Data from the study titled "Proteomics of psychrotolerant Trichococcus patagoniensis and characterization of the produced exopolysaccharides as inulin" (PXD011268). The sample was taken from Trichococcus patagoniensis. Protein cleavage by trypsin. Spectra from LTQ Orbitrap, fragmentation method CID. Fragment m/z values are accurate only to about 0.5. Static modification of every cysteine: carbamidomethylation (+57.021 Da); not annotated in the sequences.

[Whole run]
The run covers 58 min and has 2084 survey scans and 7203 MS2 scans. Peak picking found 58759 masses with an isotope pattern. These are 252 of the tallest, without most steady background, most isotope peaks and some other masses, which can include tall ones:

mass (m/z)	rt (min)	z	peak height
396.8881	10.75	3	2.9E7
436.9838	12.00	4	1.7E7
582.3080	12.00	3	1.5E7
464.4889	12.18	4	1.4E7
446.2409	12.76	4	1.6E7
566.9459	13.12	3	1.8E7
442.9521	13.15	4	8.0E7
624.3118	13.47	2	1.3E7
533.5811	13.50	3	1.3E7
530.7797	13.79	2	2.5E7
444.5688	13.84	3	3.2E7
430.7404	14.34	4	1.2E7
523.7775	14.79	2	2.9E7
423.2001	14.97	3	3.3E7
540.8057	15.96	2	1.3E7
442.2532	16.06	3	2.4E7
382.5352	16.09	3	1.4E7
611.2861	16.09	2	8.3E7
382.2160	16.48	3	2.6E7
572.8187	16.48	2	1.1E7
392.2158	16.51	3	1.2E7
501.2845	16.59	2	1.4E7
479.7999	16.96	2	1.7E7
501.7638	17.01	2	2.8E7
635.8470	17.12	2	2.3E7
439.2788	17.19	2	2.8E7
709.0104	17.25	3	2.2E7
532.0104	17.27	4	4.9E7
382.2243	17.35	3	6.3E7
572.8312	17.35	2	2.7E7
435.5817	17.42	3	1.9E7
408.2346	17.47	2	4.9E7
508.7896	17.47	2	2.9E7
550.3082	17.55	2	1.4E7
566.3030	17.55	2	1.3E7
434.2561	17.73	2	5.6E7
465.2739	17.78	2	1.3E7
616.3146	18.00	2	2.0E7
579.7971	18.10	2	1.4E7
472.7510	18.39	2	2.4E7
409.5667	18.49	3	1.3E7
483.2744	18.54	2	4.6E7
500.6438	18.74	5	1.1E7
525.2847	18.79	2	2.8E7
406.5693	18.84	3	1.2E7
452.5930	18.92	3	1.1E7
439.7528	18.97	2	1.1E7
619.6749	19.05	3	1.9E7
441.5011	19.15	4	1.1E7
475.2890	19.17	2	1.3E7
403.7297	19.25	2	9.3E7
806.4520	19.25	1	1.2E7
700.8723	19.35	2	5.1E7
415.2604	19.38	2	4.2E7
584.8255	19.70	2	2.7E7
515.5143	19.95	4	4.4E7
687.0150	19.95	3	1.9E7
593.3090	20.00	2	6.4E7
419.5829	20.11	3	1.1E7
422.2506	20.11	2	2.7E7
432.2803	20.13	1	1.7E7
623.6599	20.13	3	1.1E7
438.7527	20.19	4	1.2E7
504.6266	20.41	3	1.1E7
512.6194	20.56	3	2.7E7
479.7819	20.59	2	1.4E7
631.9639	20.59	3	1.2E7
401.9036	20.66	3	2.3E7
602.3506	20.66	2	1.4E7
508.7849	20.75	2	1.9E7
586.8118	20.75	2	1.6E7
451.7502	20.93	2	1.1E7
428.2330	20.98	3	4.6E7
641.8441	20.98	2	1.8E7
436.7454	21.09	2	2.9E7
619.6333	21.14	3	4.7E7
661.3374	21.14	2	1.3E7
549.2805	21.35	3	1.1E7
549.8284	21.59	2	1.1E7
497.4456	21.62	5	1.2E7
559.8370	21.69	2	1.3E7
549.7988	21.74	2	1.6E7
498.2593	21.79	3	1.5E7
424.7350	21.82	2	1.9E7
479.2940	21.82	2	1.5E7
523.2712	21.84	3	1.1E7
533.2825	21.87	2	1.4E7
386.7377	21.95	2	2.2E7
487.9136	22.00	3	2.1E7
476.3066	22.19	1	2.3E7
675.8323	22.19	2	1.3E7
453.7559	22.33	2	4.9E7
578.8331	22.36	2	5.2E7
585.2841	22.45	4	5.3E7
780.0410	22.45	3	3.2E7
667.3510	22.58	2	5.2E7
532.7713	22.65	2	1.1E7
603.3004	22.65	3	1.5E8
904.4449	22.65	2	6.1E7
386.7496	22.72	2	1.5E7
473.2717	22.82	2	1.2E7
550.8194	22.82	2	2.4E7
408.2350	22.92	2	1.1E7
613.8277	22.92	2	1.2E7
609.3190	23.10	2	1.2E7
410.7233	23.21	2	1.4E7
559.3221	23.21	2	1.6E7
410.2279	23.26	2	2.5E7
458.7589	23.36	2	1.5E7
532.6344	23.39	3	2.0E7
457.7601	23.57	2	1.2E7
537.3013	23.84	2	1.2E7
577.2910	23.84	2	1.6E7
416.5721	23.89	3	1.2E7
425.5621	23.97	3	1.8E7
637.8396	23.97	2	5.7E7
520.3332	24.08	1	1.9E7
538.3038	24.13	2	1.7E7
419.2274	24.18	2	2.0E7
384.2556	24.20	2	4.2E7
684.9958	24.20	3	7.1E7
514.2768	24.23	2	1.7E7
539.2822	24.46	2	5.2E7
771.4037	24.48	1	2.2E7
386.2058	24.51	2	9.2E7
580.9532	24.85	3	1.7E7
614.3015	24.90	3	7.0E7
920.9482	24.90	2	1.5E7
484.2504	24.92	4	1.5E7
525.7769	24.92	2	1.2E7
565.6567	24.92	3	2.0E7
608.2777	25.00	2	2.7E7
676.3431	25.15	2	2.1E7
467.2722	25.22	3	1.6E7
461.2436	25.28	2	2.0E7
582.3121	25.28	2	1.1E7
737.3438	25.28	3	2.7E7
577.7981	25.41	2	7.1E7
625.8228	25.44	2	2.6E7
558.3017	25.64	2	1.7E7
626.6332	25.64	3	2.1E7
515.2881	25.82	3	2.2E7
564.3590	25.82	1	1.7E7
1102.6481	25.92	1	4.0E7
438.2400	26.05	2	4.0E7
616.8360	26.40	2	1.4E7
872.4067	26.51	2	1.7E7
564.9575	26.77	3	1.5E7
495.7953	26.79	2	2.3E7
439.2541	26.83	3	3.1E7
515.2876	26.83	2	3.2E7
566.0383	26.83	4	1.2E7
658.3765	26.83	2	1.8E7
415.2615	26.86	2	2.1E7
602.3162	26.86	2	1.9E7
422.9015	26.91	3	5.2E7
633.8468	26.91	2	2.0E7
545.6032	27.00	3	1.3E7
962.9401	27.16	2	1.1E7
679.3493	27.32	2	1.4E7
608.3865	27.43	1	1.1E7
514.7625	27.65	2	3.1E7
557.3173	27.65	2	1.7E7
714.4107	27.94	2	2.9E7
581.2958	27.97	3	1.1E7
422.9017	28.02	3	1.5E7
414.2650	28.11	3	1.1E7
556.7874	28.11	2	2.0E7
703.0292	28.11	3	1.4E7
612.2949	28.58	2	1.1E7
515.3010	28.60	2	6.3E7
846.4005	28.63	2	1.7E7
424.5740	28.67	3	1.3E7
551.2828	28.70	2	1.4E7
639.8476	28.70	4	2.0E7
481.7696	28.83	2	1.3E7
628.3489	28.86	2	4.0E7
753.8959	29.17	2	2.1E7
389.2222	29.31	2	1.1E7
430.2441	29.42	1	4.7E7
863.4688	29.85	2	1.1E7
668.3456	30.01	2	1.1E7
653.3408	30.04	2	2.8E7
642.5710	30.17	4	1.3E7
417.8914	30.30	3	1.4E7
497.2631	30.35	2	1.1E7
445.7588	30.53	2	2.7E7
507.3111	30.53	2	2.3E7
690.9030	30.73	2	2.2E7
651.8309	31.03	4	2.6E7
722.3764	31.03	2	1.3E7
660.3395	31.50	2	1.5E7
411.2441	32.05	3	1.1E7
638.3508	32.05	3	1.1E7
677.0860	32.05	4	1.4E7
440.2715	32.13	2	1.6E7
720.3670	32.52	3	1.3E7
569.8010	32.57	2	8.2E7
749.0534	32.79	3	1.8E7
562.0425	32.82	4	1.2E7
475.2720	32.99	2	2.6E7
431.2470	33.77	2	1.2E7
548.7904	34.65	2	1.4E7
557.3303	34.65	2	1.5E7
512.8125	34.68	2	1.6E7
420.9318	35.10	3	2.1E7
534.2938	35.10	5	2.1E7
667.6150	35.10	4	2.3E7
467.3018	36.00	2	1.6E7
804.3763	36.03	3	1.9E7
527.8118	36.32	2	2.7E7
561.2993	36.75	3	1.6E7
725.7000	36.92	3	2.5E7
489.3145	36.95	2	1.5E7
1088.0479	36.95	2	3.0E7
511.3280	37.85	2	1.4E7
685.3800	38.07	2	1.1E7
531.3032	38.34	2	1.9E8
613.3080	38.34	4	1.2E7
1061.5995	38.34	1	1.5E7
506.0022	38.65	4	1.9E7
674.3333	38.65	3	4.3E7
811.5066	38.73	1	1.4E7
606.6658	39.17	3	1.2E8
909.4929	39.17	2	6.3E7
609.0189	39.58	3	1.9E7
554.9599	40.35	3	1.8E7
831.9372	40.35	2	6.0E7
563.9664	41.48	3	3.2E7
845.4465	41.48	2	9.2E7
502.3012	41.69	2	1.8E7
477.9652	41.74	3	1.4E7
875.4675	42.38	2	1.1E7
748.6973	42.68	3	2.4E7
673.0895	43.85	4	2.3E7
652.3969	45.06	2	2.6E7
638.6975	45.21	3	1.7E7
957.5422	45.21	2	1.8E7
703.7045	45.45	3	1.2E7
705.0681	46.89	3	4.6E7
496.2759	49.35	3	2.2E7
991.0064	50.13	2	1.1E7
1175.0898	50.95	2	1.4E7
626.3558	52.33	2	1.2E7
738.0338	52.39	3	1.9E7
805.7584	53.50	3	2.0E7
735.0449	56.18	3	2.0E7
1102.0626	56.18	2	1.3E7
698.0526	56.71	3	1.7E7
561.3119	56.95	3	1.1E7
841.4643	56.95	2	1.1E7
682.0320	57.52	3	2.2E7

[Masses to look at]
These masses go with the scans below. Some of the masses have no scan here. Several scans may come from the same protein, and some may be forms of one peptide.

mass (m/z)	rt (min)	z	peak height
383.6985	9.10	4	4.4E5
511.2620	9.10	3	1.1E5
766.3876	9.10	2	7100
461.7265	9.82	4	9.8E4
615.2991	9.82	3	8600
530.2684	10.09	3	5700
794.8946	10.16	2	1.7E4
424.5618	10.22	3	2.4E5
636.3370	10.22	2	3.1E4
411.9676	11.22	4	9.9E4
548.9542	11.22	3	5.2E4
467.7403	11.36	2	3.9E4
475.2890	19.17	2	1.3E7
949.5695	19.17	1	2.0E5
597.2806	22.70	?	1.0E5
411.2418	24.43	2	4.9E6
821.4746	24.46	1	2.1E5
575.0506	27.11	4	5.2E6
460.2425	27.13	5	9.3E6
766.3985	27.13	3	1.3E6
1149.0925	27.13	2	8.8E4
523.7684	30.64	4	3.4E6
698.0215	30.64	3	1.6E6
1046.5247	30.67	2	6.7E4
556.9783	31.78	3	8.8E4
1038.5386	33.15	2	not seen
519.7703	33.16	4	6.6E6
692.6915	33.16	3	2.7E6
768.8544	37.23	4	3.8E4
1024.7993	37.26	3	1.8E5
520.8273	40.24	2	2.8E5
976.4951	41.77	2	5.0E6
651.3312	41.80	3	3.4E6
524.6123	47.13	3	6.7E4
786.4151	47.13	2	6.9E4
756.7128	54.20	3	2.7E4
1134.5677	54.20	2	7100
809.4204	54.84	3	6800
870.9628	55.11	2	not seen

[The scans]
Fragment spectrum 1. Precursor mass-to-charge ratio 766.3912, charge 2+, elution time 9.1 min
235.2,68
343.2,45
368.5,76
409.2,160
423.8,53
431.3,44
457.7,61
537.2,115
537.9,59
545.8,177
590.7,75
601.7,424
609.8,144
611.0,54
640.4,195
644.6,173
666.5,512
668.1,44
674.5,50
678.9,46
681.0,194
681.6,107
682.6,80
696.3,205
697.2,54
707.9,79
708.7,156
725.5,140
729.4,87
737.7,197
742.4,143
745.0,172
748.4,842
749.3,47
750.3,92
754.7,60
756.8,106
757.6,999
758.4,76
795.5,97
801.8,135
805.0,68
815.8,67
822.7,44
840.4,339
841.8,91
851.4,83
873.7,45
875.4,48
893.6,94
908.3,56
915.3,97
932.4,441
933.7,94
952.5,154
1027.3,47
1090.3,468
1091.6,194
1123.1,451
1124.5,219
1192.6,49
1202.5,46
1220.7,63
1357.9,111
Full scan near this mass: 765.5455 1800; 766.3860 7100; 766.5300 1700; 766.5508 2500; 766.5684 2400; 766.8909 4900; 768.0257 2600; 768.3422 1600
Explained peaks: 409.2 y3 +PHR, 537.2 y4 +Q, 681.0 y6 +GS, 875.4 y8 +GH, 932.4 y9 +G, 1090.3 y11 +GT, 545.8 y11^2, 609.8 y12^2 +Q, 666.5 y13^2 +I, 851.4 b9, 908.3 b10 +G, 1220.7 b13 +SQP, 915.3 y9-NH3, 457.7 y9-H2O^2, 707.9 y14-H2O^2, 696.3 b8-H2O, 1202.5 b13-H2O, 757.6 parent-H2O^2
Peptide: VTIQGTGGHGSQPHR [0.99]
From: Amidohydrolase (C8U37_10158, A0A2T5IQY2)

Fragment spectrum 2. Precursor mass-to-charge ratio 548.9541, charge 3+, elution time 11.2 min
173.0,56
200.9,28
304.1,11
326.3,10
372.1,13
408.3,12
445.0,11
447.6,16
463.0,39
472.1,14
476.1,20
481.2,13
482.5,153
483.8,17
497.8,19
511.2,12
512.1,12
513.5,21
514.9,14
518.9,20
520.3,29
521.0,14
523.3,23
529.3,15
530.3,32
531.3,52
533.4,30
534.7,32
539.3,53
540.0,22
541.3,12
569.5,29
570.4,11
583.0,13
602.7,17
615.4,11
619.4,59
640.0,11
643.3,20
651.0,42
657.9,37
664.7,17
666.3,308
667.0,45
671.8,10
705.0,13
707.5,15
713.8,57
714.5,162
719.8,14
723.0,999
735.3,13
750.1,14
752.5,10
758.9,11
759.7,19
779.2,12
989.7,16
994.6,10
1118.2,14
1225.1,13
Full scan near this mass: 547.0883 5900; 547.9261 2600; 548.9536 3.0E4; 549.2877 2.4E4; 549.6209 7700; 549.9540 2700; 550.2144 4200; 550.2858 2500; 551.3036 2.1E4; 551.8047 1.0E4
Explained peaks: 651.0 y5, 666.3 y11^2, 723.0 y12^2 +I, 482.5 y12^3, 200.9 b2 +SL, 619.4 b11^2, 713.8 y12-H2O^2, 714.5 y12-NH3^2, 173.0 a2
Peptide: SLIGRPQNQKDTCK [0.99]
From: Large ribosomal subunit protein uL30 (rpmD, A0A2T5IP65)

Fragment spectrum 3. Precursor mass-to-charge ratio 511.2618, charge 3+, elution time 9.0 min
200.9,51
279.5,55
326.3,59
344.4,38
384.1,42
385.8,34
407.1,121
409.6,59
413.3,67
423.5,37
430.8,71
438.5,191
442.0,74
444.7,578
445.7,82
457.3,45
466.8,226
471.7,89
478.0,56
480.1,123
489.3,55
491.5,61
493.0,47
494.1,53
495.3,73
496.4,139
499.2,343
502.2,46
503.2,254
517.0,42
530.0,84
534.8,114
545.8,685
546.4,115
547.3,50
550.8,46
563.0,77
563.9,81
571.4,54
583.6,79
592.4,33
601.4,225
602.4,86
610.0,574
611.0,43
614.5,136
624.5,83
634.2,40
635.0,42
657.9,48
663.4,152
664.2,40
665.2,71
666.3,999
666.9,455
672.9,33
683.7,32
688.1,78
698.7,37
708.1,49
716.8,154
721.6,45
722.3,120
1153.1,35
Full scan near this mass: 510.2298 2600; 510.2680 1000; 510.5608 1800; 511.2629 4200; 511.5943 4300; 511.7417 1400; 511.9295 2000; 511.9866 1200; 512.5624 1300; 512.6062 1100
The same neutral mass as scan 1, at another charge and at about the same time. Recurring here: that scan's y11^2, y12^2 and y13^2.
Explained peaks: 624.5 y5, 438.5 y8^2 +GHG, 466.8 y9^2 +G, 545.8 y11^2 +GT, 610.0 y12^2 +Q, 407.1 y12^3, 666.3 y13^2 +I, 444.7 y13^3, 716.8 y14^2 +T, 499.2 b5, 663.4 y6-H2O
Peptide: VTIQGTGGHGSQPHR [0.99]
From: Amidohydrolase (C8U37_10158, A0A2T5IQY2)

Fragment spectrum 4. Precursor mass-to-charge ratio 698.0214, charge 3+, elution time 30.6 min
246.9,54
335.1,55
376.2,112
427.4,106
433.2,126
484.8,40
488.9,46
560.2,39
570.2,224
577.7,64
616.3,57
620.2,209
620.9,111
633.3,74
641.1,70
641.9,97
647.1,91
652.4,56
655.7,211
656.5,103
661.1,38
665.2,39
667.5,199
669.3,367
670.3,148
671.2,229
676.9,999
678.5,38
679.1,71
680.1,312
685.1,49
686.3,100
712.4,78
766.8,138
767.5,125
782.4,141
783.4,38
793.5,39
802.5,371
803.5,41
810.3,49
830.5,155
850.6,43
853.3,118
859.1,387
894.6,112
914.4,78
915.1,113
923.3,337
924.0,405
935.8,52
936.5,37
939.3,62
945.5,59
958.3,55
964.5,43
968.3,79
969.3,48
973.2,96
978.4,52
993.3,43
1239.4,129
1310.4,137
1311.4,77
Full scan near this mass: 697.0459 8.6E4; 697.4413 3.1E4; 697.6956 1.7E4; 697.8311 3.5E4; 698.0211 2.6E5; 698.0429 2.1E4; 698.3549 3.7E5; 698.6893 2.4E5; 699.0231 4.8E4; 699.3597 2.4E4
Explained peaks: 376.2 y4, 433.2 y5 +G, 570.2 y6 +H, 669.3 y7 +V, 335.1 y7^2, 782.4 y8 +I, 853.3 y9 +A, 427.4 y9^2, 968.3 y10 +D, 484.8 y10^2, 641.9 y13^2 +ENA, 766.8 y15^2 +HL, 802.5 y16^2 +A, 923.3 y18^2 +EI, 973.2 y19^2 +V, 246.9 b2 +M[+15.9949]V, 560.2 b5 +EIA, 810.3 b7 +HL, 939.3 b8 +E, 1239.4 b11 +NAD, 620.2 b11^2, 1310.4 b12 +A, 655.7 b12^2, 712.4 b13^2 +I, 830.5 b15^2 +VH, 894.6 b17^2 +GA, 914.4 y18-H2O^2, 679.1 b6-H2O, 647.1 b12-H2O^2 or b12-NH3^2, 859.1 y17^2 or b16^2, 670.3 y7+i, 783.4 y8+i, 969.3 y10+i, 1311.4 b12+i
Peptide: M[+15.9949]VEIAHLENADAIVHGATGK [0.99]
From: Argininosuccinate synthase (argG, A0A2T5IMJ8)

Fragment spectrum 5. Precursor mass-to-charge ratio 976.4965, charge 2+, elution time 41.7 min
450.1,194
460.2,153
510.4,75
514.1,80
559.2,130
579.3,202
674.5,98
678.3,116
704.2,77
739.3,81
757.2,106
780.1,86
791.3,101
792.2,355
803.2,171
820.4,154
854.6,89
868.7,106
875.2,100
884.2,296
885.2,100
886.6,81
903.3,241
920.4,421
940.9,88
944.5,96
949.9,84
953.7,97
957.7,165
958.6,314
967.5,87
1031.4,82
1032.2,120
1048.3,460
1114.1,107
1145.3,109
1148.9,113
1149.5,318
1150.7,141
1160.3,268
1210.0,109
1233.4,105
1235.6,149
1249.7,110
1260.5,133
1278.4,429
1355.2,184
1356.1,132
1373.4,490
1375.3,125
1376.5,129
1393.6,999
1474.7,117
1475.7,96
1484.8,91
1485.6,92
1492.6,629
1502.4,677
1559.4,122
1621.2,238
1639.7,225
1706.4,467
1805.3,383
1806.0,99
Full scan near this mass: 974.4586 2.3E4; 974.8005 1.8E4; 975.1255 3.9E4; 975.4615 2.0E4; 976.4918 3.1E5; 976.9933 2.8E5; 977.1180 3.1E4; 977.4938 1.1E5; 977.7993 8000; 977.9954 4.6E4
Explained peaks: 450.1 y4, 579.3 y5 +E, 678.3 y6 +V, 792.2 y7 +N, 920.4 y8 +Q, 1048.3 y9 +Q, 1149.5 y10 +T, 1278.4 y11 +E, 1393.6 y12 +D, 1492.6 y13 +V, 1639.7 y14 +F, 820.4 y14^2, 884.2 y16^2 +GA, 940.9 y17^2 +L, 460.2 b5, 559.2 b6 +V, 803.2 b8 +DE, 1032.2 b10 +TQ, 1160.3 b11 +Q, 1373.4 b13 +NV, 1502.4 b14 +E, 1559.4 b15 +G, 1706.4 b16 +F, 903.3 y8-NH3, 1031.4 y9-NH3, 1260.5 y11-H2O, 1376.5 y12-NH3, 1485.6 b14-NH3, 967.5 parent-H2O^2, 1150.7 y10+i
Peptide: ALGAFVDETQQNVEGFVK [0.99]
From: Argininosuccinate synthase (argG, A0A2T5IMJ8)

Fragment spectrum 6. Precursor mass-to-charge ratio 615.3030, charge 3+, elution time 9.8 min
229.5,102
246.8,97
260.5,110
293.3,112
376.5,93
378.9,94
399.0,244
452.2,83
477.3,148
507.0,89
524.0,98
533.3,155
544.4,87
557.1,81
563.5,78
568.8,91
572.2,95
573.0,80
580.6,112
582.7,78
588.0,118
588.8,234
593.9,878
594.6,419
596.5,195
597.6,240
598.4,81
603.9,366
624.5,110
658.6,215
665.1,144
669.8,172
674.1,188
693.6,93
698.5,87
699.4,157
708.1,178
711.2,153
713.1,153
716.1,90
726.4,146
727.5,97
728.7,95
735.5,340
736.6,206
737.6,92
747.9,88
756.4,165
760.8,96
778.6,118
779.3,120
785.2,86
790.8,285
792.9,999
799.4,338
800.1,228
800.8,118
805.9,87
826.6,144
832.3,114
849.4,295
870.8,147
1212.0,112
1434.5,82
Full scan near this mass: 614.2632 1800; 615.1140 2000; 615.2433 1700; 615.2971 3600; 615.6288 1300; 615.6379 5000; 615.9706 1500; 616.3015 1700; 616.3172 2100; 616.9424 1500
Explained peaks: 756.4 y6, 378.9 y6^2, 507.0 y9^2 +GQA, 735.5 y13^2, 799.4 y14^2 +K, 582.7 y15^3 +M[+15.9949], 832.3 b7, 728.7 b13^2, 792.9 b14^2 +E, 849.4 b15^2 +L
Peptide: VM[+15.9949]KEQAEGQATHEELK [0.90]
From: Argininosuccinate synthase (argG, A0A2T5IMJ8)

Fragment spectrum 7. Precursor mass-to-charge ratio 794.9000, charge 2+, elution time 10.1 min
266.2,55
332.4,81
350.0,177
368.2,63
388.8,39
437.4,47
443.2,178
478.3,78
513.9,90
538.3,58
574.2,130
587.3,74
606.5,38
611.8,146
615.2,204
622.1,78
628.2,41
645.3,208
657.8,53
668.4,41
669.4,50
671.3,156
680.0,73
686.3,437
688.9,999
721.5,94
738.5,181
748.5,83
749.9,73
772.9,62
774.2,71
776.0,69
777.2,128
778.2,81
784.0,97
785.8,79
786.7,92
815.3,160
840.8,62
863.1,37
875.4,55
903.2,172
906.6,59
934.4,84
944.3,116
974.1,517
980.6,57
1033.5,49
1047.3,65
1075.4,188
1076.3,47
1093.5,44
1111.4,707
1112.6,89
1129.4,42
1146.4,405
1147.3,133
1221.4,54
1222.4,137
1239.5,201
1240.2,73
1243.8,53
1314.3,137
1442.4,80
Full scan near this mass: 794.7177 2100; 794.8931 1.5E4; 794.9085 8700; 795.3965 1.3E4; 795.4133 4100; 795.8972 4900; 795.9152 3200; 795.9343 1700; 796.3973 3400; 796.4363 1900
Explained peaks: 645.3 y7, 774.2 y8 +E, 903.2 y9 +E, 974.1 y10 +A, 1111.4 y11 +H, 1239.5 y12 +Q, 688.9 y13^2 +H, 738.5 y14^2 +V, 350.0 b3 +IVH, 478.3 b4 +Q, 615.2 b5 +H, 686.3 b6 +A, 815.3 b7 +E, 944.3 b8 +E, 1075.4 b9 +M, 1146.4 b10 +A, 1442.4 b14, 628.2 y7-NH3, 1093.5 y11-H2O, 1221.4 y12-H2O, 1222.4 y12-NH3, 1129.4 b10-NH3, 587.3 a5, 1047.3 a9, 443.2 y5 or y9-H2O^2, 785.8 parent-H2O^2, 1076.3 b9+i, 1147.3 b10+i
Peptide: IVHQHAEEMAPAGAK [0.99]
From: Amidohydrolase (C8U37_10158, A0A2T5IQY2)

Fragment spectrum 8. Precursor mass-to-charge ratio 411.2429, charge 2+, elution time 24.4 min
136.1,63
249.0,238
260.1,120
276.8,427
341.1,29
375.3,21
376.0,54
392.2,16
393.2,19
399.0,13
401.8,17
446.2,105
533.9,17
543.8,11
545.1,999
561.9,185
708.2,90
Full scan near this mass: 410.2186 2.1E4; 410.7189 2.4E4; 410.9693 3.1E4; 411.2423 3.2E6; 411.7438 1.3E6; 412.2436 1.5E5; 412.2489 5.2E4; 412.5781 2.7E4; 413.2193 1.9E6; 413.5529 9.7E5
Explained peaks: 260.1 y2 +LK, 375.3 y3 +D, 446.2 y4 +A, 545.1 y5 +V, 708.2 y6 +Y, 276.8 b2 +LY, 376.0 b3 +V, 561.9 b5 +AD, 249.0 a2, 136.1 imm. Y
Peptide: LYVADLK [0.99]
From: Argininosuccinate synthase (argG, A0A2T5IMJ8)

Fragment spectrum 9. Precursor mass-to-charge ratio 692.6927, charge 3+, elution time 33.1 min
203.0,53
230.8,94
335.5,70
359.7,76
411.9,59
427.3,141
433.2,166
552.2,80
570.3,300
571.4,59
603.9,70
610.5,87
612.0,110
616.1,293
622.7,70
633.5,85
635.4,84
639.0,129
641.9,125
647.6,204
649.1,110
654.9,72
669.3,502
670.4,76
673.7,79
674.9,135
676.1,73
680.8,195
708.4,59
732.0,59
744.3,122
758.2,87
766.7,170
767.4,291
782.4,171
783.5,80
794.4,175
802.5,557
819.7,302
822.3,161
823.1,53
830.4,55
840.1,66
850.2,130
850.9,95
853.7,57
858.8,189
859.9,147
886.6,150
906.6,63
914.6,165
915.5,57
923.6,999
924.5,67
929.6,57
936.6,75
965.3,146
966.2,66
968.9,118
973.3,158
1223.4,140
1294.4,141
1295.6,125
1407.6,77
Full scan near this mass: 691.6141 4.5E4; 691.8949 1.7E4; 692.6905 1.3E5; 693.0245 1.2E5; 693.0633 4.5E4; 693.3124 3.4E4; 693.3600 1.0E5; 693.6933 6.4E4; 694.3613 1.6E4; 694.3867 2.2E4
Compared with scan 4, the neutral mass is about 15.99 Da lighter. Recurring here: scan 4's y6, y7, y8, y9^2, y13^2, y16^2, y18^2 and y19^2. Moved by the same mass, divided by the ion's charge: that scan's b7 to 794.4, b11 to 1223.4, b15^2 to 822.3, b17^2 to 886.6.
Explained peaks: 433.2 y5, 570.3 y6 +H, 669.3 y7 +V, 782.4 y8 +I, 427.3 y9^2 +A, 641.9 y13^2, 767.4 y15^2 +HL, 802.5 y16^2 +A, 858.8 y17^2 +I, 923.6 y18^2 +E, 616.1 y18^3, 973.3 y19^2 +V, 649.1 y19^3, 794.4 b7, 1223.4 b11, 1407.6 b13 +AI, 822.3 b15^2 +VH, 850.9 b16^2 +G, 886.6 b17^2 +A, 965.3 b19^2 +TG, 552.2 y6-H2O, 914.6 y18-H2O^2, 639.0 b12-H2O^2, 571.4 y6+i, 670.4 y7+i, 783.5 y8+i
Peptide: MVEIAHLENADAIVHGATGK [0.99]
From: Argininosuccinate synthase (argG, A0A2T5IMJ8)

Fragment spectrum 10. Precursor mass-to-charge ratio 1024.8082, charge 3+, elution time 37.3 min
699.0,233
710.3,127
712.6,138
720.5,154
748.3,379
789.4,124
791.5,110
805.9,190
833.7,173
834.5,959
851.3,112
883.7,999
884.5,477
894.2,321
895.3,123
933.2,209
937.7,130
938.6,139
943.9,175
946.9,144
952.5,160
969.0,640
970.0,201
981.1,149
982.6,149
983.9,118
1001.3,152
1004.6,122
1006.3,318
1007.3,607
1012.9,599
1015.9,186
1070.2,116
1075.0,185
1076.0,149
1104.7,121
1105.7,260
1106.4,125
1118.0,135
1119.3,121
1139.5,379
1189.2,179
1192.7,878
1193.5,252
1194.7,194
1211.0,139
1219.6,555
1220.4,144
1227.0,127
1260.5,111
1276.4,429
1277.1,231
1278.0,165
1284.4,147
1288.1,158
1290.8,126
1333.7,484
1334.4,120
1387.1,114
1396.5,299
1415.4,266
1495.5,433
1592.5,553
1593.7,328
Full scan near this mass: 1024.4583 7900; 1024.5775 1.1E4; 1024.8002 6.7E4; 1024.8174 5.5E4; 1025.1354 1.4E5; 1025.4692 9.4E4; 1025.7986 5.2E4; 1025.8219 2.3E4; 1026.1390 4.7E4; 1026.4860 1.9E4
Explained peaks: 1396.5 y12, 699.0 y12^2, 1495.5 y13 +V, 748.3 y13^2, 805.9 y14^2 +D, 834.5 y15^2 +G, 969.0 y18^2 +AVV, 1139.5 y21^2 +EVI, 1219.6 y22^2 +C, 1276.4 y23^2 +N, 1333.7 y24^2 +N, 1415.4 y25^2 +Y, 789.4 b14^2, 1006.3 b8-NH3, 1075.0 y20^2 or b20^2
Peptide: ENYNNCEVIAVVGDVGQGDDYSRLEEK [0.99]
From: Argininosuccinate synthase (argG, A0A2T5IMJ8)

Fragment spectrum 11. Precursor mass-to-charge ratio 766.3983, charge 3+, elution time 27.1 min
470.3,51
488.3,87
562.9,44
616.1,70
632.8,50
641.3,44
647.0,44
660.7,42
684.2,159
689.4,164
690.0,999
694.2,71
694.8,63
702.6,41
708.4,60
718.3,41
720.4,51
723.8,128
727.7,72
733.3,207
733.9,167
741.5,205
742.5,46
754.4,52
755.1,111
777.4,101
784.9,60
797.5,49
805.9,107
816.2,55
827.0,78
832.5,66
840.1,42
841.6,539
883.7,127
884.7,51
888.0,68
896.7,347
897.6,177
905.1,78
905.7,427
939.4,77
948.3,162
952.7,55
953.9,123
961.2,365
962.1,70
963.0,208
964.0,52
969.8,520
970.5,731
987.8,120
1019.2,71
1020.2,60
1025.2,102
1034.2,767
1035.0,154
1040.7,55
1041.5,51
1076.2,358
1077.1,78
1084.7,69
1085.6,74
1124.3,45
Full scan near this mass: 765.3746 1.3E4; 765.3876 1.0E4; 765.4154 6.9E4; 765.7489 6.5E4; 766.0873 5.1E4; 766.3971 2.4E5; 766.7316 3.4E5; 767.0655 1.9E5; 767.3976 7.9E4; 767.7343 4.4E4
Explained peaks: 987.8 y8, 741.5 y13^2, 805.9 y14^2 +E, 969.8 y17^2 +EQA, 1034.2 y18^2 +K, 690.0 y18^3, 720.4 b13^2, 784.9 b14^2 +E, 963.0 b17^2 +LKD, 1076.2 b19^2 +LL, 961.2 y17-H2O^2, 1025.2 y18-H2O^2, 953.9 b17-H2O^2, 488.3 y4 or b4, 841.6 y15^2 or b15^2, 896.7 b16-H2O^2 or y16-H2O^2, 905.7 y16^2 or b16^2
Peptide: VMKEQAEGQATHEELKDLLK [0.99]
From: Argininosuccinate synthase (argG, A0A2T5IMJ8)

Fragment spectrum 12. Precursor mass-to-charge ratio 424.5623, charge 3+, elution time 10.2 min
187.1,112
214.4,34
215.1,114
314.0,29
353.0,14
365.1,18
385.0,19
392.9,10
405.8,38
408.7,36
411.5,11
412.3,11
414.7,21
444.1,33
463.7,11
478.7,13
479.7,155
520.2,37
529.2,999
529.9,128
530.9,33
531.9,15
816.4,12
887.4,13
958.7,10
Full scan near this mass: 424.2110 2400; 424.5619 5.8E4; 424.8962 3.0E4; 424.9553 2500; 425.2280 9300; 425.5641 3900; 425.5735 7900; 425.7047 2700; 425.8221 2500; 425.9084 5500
Explained peaks: 816.4 y8, 408.7 y8^2, 887.4 y9 +A, 444.1 y9^2, 479.7 y10^2 +A, 529.2 y11^2 +V, 215.1 b2 +TI, 520.2 y11-H2O^2, 187.1 a2
Peptide: TIVAATSSGHTAR [0.90]
From: Pyruvate kinase (C8U37_10390, A0A2T5IPF3)

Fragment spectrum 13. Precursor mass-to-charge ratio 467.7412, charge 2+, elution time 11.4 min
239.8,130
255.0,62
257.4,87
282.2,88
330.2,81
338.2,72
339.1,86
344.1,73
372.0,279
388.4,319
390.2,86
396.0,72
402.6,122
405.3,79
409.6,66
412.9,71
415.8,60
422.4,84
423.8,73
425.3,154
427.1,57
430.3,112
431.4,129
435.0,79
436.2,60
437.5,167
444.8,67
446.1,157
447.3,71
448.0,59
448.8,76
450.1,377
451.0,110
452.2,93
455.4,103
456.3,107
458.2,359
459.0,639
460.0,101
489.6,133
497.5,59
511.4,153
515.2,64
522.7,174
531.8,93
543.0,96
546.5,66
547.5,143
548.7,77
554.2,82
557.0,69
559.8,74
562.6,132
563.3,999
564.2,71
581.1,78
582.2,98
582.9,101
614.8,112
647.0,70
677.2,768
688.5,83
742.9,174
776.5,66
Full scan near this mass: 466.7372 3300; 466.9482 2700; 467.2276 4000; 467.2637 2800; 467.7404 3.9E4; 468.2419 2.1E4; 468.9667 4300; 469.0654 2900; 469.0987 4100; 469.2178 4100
Explained peaks: 338.2 y2 +YR, 563.3 y4 +PQ, 282.2 y4^2, 677.2 y5 +N, 339.1 y5^2, 388.4 y6^2 +V, 372.0 b4, 344.1 a4, 459.0 parent-H2O^2, 564.2 y4+i
Peptide: GTVNPQYR [0.50]; or other [0.50]
From: Sucrose-6-phosphate hydrolase (C8U37_11029, A0A2T5IJW3), if the peptide is right

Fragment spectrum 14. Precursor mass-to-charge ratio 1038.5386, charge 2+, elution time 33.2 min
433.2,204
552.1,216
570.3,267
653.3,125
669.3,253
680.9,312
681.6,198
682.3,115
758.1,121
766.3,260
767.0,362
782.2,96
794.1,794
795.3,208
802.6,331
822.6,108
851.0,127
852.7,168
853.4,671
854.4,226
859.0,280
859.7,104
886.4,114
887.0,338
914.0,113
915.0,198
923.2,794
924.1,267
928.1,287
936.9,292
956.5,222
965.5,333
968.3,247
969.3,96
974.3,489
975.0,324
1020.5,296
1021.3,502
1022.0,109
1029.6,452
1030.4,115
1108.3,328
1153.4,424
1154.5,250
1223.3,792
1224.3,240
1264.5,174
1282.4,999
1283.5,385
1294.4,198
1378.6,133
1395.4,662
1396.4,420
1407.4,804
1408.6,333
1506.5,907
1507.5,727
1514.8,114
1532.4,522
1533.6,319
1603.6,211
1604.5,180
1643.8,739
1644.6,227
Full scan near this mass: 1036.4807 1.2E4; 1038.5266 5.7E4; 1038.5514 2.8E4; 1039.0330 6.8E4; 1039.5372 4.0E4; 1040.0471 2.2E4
Same neutral mass as scan 9, at another charge and at about the same time. Shared peaks include scan 9's b19^2, y5, y6, y7, y8, y15^2, y16^2 and y17^2.
Explained peaks: 433.2 y5, 570.3 y6 +H, 669.3 y7 +V, 782.2 y8 +I, 853.4 y9 +A, 968.3 y10 +D, 1153.4 y12 +NA, 1282.4 y13 +E, 1395.4 y14 +L, 1532.4 y15 +H, 767.0 y15^2, 1603.6 y16 +A, 802.6 y16^2, 859.0 y17^2 +I, 680.9 b6, 794.1 b7 +L, 923.2 b8 +E, 1108.3 b10 +NA, 1223.3 b11 +D, 1294.4 b12 +A, 1407.4 b13 +I, 1506.5 b14 +V, 1643.8 b15 +H, 886.4 b17^2 +GA, 936.9 b18^2 +T, 965.5 b19^2 +G, 552.1 y6-H2O, 1264.5 y13-H2O, 766.3 a7, 1029.6 parent-H2O^2, 795.3 b7+i, 854.4 y9+i, 924.1 b8+i, 969.3 y10+i, 1154.5 y12+i, 1224.3 b11+i, 1283.5 y13+i, 1396.4 y14+i, 1507.5 b14+i, 1604.5 y16+i, 1644.6 b15+i
Peptide: MVEIAHLENADAIVHGATGK [0.99]
From: Argininosuccinate synthase (argG, A0A2T5IMJ8)

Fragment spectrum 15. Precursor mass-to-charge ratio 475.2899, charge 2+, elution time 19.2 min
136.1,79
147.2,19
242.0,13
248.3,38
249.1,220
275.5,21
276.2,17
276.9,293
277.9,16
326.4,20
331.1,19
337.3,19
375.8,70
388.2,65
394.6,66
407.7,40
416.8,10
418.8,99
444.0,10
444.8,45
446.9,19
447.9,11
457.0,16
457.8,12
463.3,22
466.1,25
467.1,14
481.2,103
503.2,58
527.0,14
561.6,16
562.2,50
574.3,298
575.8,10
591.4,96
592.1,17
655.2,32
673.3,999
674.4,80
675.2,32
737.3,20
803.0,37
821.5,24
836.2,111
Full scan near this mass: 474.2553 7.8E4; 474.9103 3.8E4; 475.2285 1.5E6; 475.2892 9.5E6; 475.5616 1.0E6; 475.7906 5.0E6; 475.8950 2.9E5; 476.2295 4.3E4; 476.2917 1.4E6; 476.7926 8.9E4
Compared with scan 8, this peptide measures about 128.09 Da heavier. The peaks in common include scan 8's b2 and b5. Shifted by that mass: scan 8's y2 to 388.2 (y3 here), y3 to 503.2 (y4 here), y4 to 574.3 (y5 here), y5 to 673.3 (y6 here), y6 to 836.2 (y7 here).
Explained peaks: 388.2 y3 +LKK, 503.2 y4 +D, 574.3 y5 +A, 673.3 y6 +V, 836.2 y7 +Y, 418.8 y7^2, 276.9 b2 +LY, 562.2 b5 +VAD, 655.2 y6-H2O, 249.1 a2, 466.1 parent-H2O^2, 136.1 imm. Y, 674.4 y6+i
Peptide: LYVADLKK [0.99]
From: Argininosuccinate synthase (argG, A0A2T5IMJ8)

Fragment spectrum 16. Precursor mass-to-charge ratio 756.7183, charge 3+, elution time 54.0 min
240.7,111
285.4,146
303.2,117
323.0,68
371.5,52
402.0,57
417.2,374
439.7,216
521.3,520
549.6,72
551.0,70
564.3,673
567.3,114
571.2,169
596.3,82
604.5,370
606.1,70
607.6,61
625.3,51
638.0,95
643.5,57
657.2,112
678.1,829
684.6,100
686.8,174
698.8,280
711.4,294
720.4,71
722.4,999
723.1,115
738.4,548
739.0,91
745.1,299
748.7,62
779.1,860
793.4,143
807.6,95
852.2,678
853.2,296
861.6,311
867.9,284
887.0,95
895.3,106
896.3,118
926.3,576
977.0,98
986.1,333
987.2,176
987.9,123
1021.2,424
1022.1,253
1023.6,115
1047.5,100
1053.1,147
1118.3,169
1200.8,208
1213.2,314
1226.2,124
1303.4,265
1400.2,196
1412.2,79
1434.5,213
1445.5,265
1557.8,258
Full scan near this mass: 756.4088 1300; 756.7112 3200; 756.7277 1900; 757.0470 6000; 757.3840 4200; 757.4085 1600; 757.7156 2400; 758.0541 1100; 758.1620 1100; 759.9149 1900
Explained peaks: 303.2 y2 +QR, 417.2 y3 +N, 564.3 y4 +F, 711.4 y5 +F, 986.1 y17^2, 1021.2 y18^2 +A, 684.6 b7, 723.1 b14^2, 1557.8 b15 +I, 926.3 b17^2 +FF, 1047.5 b19^2 +NQ, 977.0 y17-H2O^2, 895.3 y7 or b9
Peptide: LIAAADENPETTFAIFFNQR [0.90]
From: Putative dehydrogenase (C8U37_10373, A0A2T5IPD7)

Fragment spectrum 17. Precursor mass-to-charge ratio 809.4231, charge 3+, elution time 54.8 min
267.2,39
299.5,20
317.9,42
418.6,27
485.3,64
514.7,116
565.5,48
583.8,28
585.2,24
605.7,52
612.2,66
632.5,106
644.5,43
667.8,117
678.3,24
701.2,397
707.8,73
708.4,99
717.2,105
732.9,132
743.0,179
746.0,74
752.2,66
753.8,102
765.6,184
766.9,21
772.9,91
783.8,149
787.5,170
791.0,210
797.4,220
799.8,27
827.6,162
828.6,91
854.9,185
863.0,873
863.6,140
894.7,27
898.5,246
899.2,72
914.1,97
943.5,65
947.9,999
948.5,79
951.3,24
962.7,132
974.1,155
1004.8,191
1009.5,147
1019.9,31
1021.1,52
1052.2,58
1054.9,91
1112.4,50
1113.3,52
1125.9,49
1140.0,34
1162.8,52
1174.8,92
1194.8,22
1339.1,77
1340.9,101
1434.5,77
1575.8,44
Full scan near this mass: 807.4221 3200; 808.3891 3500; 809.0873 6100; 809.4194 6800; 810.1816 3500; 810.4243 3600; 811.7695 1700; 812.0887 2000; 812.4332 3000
Explained peaks: 827.6 y14^2, 863.0 y15^2 +A, 947.9 y17^2 +VA, 632.5 y17^3, 1054.9 y19^2 +TI, 701.2 b7, 783.8 b15^2 or y13^2, 898.5 y16^2 or b17^2, 1004.8 y18^2 or b19^2
Peptide: SNDTIVAASSFVM[+15.9949]NLQTIVSRR isolated at M+1 [0.85]; or other [0.15]
From: Amidohydrolase (C8U37_10158, A0A2T5IQY2)

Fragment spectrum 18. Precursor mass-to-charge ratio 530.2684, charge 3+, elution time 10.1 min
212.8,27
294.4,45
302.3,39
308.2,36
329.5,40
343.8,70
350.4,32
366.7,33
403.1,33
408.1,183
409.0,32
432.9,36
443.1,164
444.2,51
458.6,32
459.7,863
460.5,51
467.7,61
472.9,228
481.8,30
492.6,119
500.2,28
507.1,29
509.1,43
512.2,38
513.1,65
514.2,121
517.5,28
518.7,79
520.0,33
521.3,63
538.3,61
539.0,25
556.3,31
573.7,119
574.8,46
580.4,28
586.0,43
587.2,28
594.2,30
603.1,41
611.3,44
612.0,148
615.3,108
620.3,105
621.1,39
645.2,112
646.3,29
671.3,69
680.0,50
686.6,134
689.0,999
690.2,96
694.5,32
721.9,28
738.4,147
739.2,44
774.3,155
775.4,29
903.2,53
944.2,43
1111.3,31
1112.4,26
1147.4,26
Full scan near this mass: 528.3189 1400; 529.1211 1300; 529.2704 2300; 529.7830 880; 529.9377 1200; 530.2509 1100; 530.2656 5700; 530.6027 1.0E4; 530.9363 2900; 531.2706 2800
The same neutral mass as scan 7, at another charge and at about the same time. The peaks in common include that scan's b5, y7, y8, y9, y13^2 and y14^2.
Explained peaks: 443.1 y5, 514.2 y6 +A, 645.2 y7 +M, 774.3 y8 +E, 903.2 y9 +E, 556.3 y11^2 +HA, 620.3 y12^2 +Q, 689.0 y13^2 +H, 459.7 y13^3, 738.4 y14^2 +V, 492.6 y14^3, 615.3 b5, 408.1 b7^2 +AE, 472.9 b8^2 +E, 538.3 b9^2 +M, 573.7 b10^2 +A, 686.6 b13^2 +PAG, 721.9 b14^2 +A, 444.2 y5+i, 646.3 y7+i, 775.4 y8+i
Peptide: IVHQHAEEMAPAGAK [0.99]
From: Amidohydrolase (C8U37_10158, A0A2T5IQY2)

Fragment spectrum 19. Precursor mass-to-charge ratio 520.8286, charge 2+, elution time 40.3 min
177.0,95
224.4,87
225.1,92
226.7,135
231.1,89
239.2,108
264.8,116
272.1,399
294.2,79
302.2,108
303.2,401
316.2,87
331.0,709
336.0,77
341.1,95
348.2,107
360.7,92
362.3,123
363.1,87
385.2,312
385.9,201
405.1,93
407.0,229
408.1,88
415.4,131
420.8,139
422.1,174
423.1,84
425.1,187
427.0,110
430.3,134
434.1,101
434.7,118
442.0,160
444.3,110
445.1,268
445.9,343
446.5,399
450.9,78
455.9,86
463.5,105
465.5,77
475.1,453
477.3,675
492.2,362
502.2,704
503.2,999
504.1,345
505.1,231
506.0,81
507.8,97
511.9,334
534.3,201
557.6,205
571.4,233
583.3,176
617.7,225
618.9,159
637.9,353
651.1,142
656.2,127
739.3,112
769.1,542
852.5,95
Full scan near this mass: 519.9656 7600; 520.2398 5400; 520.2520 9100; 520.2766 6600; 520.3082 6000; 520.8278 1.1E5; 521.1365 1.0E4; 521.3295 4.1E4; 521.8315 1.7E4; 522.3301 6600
Explained peaks: 272.1 y2 +PR, 385.2 y3 +I, 739.3 y6 +IQL, 852.5 y7 +L, 427.0 y7^2, 477.3 y8^2 +T, 302.2 b3 +STL, 656.2 b6 +IQL, 511.9 parent-H2O^2
Peptide: STLIQLIPR [0.95]
From: ATP-binding cassette subfamily B multidrug efflux pump (C8U37_101196, A0A2T5IRC0)

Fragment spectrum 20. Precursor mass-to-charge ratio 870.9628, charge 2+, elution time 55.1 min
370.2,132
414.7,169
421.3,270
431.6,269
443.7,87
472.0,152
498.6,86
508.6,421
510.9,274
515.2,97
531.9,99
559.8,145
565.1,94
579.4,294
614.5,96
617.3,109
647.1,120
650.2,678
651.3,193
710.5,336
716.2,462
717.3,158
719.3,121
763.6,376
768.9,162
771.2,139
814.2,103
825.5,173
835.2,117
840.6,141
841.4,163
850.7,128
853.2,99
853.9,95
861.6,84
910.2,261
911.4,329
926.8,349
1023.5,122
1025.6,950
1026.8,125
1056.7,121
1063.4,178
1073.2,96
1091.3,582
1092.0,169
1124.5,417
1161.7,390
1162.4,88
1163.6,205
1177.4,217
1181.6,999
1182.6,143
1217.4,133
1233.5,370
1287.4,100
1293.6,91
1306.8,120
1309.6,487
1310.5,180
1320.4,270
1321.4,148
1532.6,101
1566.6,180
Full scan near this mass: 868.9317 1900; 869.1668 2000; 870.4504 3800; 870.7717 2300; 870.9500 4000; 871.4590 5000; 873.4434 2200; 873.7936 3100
Explained peaks: 421.3 y3 +FVR, 579.4 y5 +AS, 650.2 y6 +A, 763.6 y7 +I, 1025.6 y9 +DF, 1124.5 y10 +V, 1181.6 y11 +G, 1309.6 y12 +Q, 719.3 y13^2 +Q, 768.9 y14^2 +V, 617.3 b6, 716.2 b7 +V, 1091.3 b10 +DFI, 1162.4 b11 +A, 1233.5 b12 +A, 1320.4 b13 +S, 1566.6 b15 +FV, 1163.6 y11-H2O, 710.5 y13-H2O^2, 814.2 b8-NH3, 651.3 y6+i, 717.3 b7+i, 1182.6 y11+i, 1310.5 y12+i, 1321.4 b13+i
Peptide: FGVQQGVDFIAASFVR [0.99]
From: Pyruvate kinase (C8U37_10390, A0A2T5IPF3)

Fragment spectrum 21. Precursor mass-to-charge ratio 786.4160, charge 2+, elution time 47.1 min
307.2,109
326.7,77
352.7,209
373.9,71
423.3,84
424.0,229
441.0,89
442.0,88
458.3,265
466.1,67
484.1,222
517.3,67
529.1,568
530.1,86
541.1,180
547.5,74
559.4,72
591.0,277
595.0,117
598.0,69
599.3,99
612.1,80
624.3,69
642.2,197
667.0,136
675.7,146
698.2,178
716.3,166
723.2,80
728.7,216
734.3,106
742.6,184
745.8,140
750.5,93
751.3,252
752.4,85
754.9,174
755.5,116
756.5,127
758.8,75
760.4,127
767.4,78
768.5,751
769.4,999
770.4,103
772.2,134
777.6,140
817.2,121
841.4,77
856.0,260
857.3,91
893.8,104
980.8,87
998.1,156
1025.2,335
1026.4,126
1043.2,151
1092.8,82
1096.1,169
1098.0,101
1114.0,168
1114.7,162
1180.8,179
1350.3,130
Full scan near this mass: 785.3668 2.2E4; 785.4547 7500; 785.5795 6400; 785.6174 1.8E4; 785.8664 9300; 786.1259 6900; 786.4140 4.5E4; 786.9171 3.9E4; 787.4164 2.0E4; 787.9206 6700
Explained peaks: 458.3 y3 +PWR, 529.1 y4 +A, 642.2 y5 +I, 755.5 y6 +I, 591.0 y10^2, 716.3 b6, 817.2 b7 +T, 624.3 y5-H2O, 373.9 b3-H2O, 698.2 b6-H2O, 777.6 parent-H2O^2, 530.1 y4+i
Peptide: EFDPNITIIAPWR [0.99]
From: Argininosuccinate synthase (argG, A0A2T5IMJ8)

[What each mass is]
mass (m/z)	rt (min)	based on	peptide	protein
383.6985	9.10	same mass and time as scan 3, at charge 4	VTIQGTGGHGSQPHR	Amidohydrolase (A0A2T5IQY2)
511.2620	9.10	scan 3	VTIQGTGGHGSQPHR	Amidohydrolase (A0A2T5IQY2)
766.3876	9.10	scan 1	VTIQGTGGHGSQPHR	Amidohydrolase (A0A2T5IQY2)
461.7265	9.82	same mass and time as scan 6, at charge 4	VM[+15.9949]KEQAEGQATHEELK	argG
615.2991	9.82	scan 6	VM[+15.9949]KEQAEGQATHEELK	argG
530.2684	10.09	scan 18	IVHQHAEEMAPAGAK	Amidohydrolase (A0A2T5IQY2)
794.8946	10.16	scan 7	IVHQHAEEMAPAGAK	Amidohydrolase (A0A2T5IQY2)
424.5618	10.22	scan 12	TIVAATSSGHTAR	Pyruvate kinase (A0A2T5IPF3)
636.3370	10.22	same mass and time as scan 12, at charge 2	TIVAATSSGHTAR	Pyruvate kinase (A0A2T5IPF3)
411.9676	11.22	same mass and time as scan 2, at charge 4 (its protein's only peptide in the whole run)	SLIGRPQNQKDTCK	rpmD (rests on one peptide)
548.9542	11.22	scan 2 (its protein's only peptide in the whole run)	SLIGRPQNQKDTCK	rpmD (rests on one peptide)
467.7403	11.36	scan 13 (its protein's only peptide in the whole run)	GTVNPQYR (uncertain)	Sucrose-6-phosphate hydrolase (A0A2T5IJW3), if the peptide is right (rests on one peptide)
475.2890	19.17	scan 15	LYVADLKK	argG
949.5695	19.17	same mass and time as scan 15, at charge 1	LYVADLKK	argG
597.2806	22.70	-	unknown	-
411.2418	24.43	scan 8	LYVADLK	argG
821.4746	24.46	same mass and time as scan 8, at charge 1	LYVADLK	argG
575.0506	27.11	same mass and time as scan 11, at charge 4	VMKEQAEGQATHEELKDLLK	argG
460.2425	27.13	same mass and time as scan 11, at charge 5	VMKEQAEGQATHEELKDLLK	argG
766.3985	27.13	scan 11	VMKEQAEGQATHEELKDLLK	argG
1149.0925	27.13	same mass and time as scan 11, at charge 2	VMKEQAEGQATHEELKDLLK	argG
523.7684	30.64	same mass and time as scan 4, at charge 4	M[+15.9949]VEIAHLENADAIVHGATGK	argG
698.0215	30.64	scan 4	M[+15.9949]VEIAHLENADAIVHGATGK	argG
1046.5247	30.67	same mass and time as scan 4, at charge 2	M[+15.9949]VEIAHLENADAIVHGATGK	argG
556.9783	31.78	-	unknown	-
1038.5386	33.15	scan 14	MVEIAHLENADAIVHGATGK	argG
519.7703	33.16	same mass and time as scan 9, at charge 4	MVEIAHLENADAIVHGATGK	argG
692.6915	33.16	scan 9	MVEIAHLENADAIVHGATGK	argG
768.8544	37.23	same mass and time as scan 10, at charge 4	ENYNNCEVIAVVGDVGQGDDYSRLEEK	argG
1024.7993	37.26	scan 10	ENYNNCEVIAVVGDVGQGDDYSRLEEK	argG
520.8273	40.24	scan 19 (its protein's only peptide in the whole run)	STLIQLIPR	ATP-binding cassette subfamily B multidrug efflux pump (A0A2T5IRC0) (rests on one peptide)
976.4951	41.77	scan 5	ALGAFVDETQQNVEGFVK	argG
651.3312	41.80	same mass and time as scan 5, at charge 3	ALGAFVDETQQNVEGFVK	argG
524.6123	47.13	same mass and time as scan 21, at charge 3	EFDPNITIIAPWR	argG
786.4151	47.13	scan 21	EFDPNITIIAPWR	argG
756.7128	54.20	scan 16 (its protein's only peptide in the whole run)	LIAAADENPETTFAIFFNQR	Putative dehydrogenase (A0A2T5IPD7) (rests on one peptide)
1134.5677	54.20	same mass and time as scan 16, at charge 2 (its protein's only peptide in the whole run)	LIAAADENPETTFAIFFNQR	Putative dehydrogenase (A0A2T5IPD7) (rests on one peptide)
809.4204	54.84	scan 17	SNDTIVAASSFVM[+15.9949]NLQTIVSRR isolated at M+1	Amidohydrolase (A0A2T5IQY2)
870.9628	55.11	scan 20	FGVQQGVDFIAASFVR	Pyruvate kinase (A0A2T5IPF3)

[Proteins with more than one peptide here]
- Scans 1, 3, 7, 17 and 18: 3 peptides of Amidohydrolase (C8U37_10158, A0A2T5IQY2). These scans cover residues 155-169 and 213-249 of its 417 residues.
- Scans 4, 5, 6, 8, 9, 10, 11, 14, 15 and 21: 8 peptides of Argininosuccinate synthase (argG, A0A2T5IMJ8). These scans cover residues 29-55, 64-71, 107-126, 139-151, 330-347 and 400-419 of its 419 residues.
- Scans 12 and 20: 2 peptides of Pyruvate kinase (C8U37_10390, A0A2T5IPF3). These scans cover residues 181-196 and 377-389 of its 477 residues.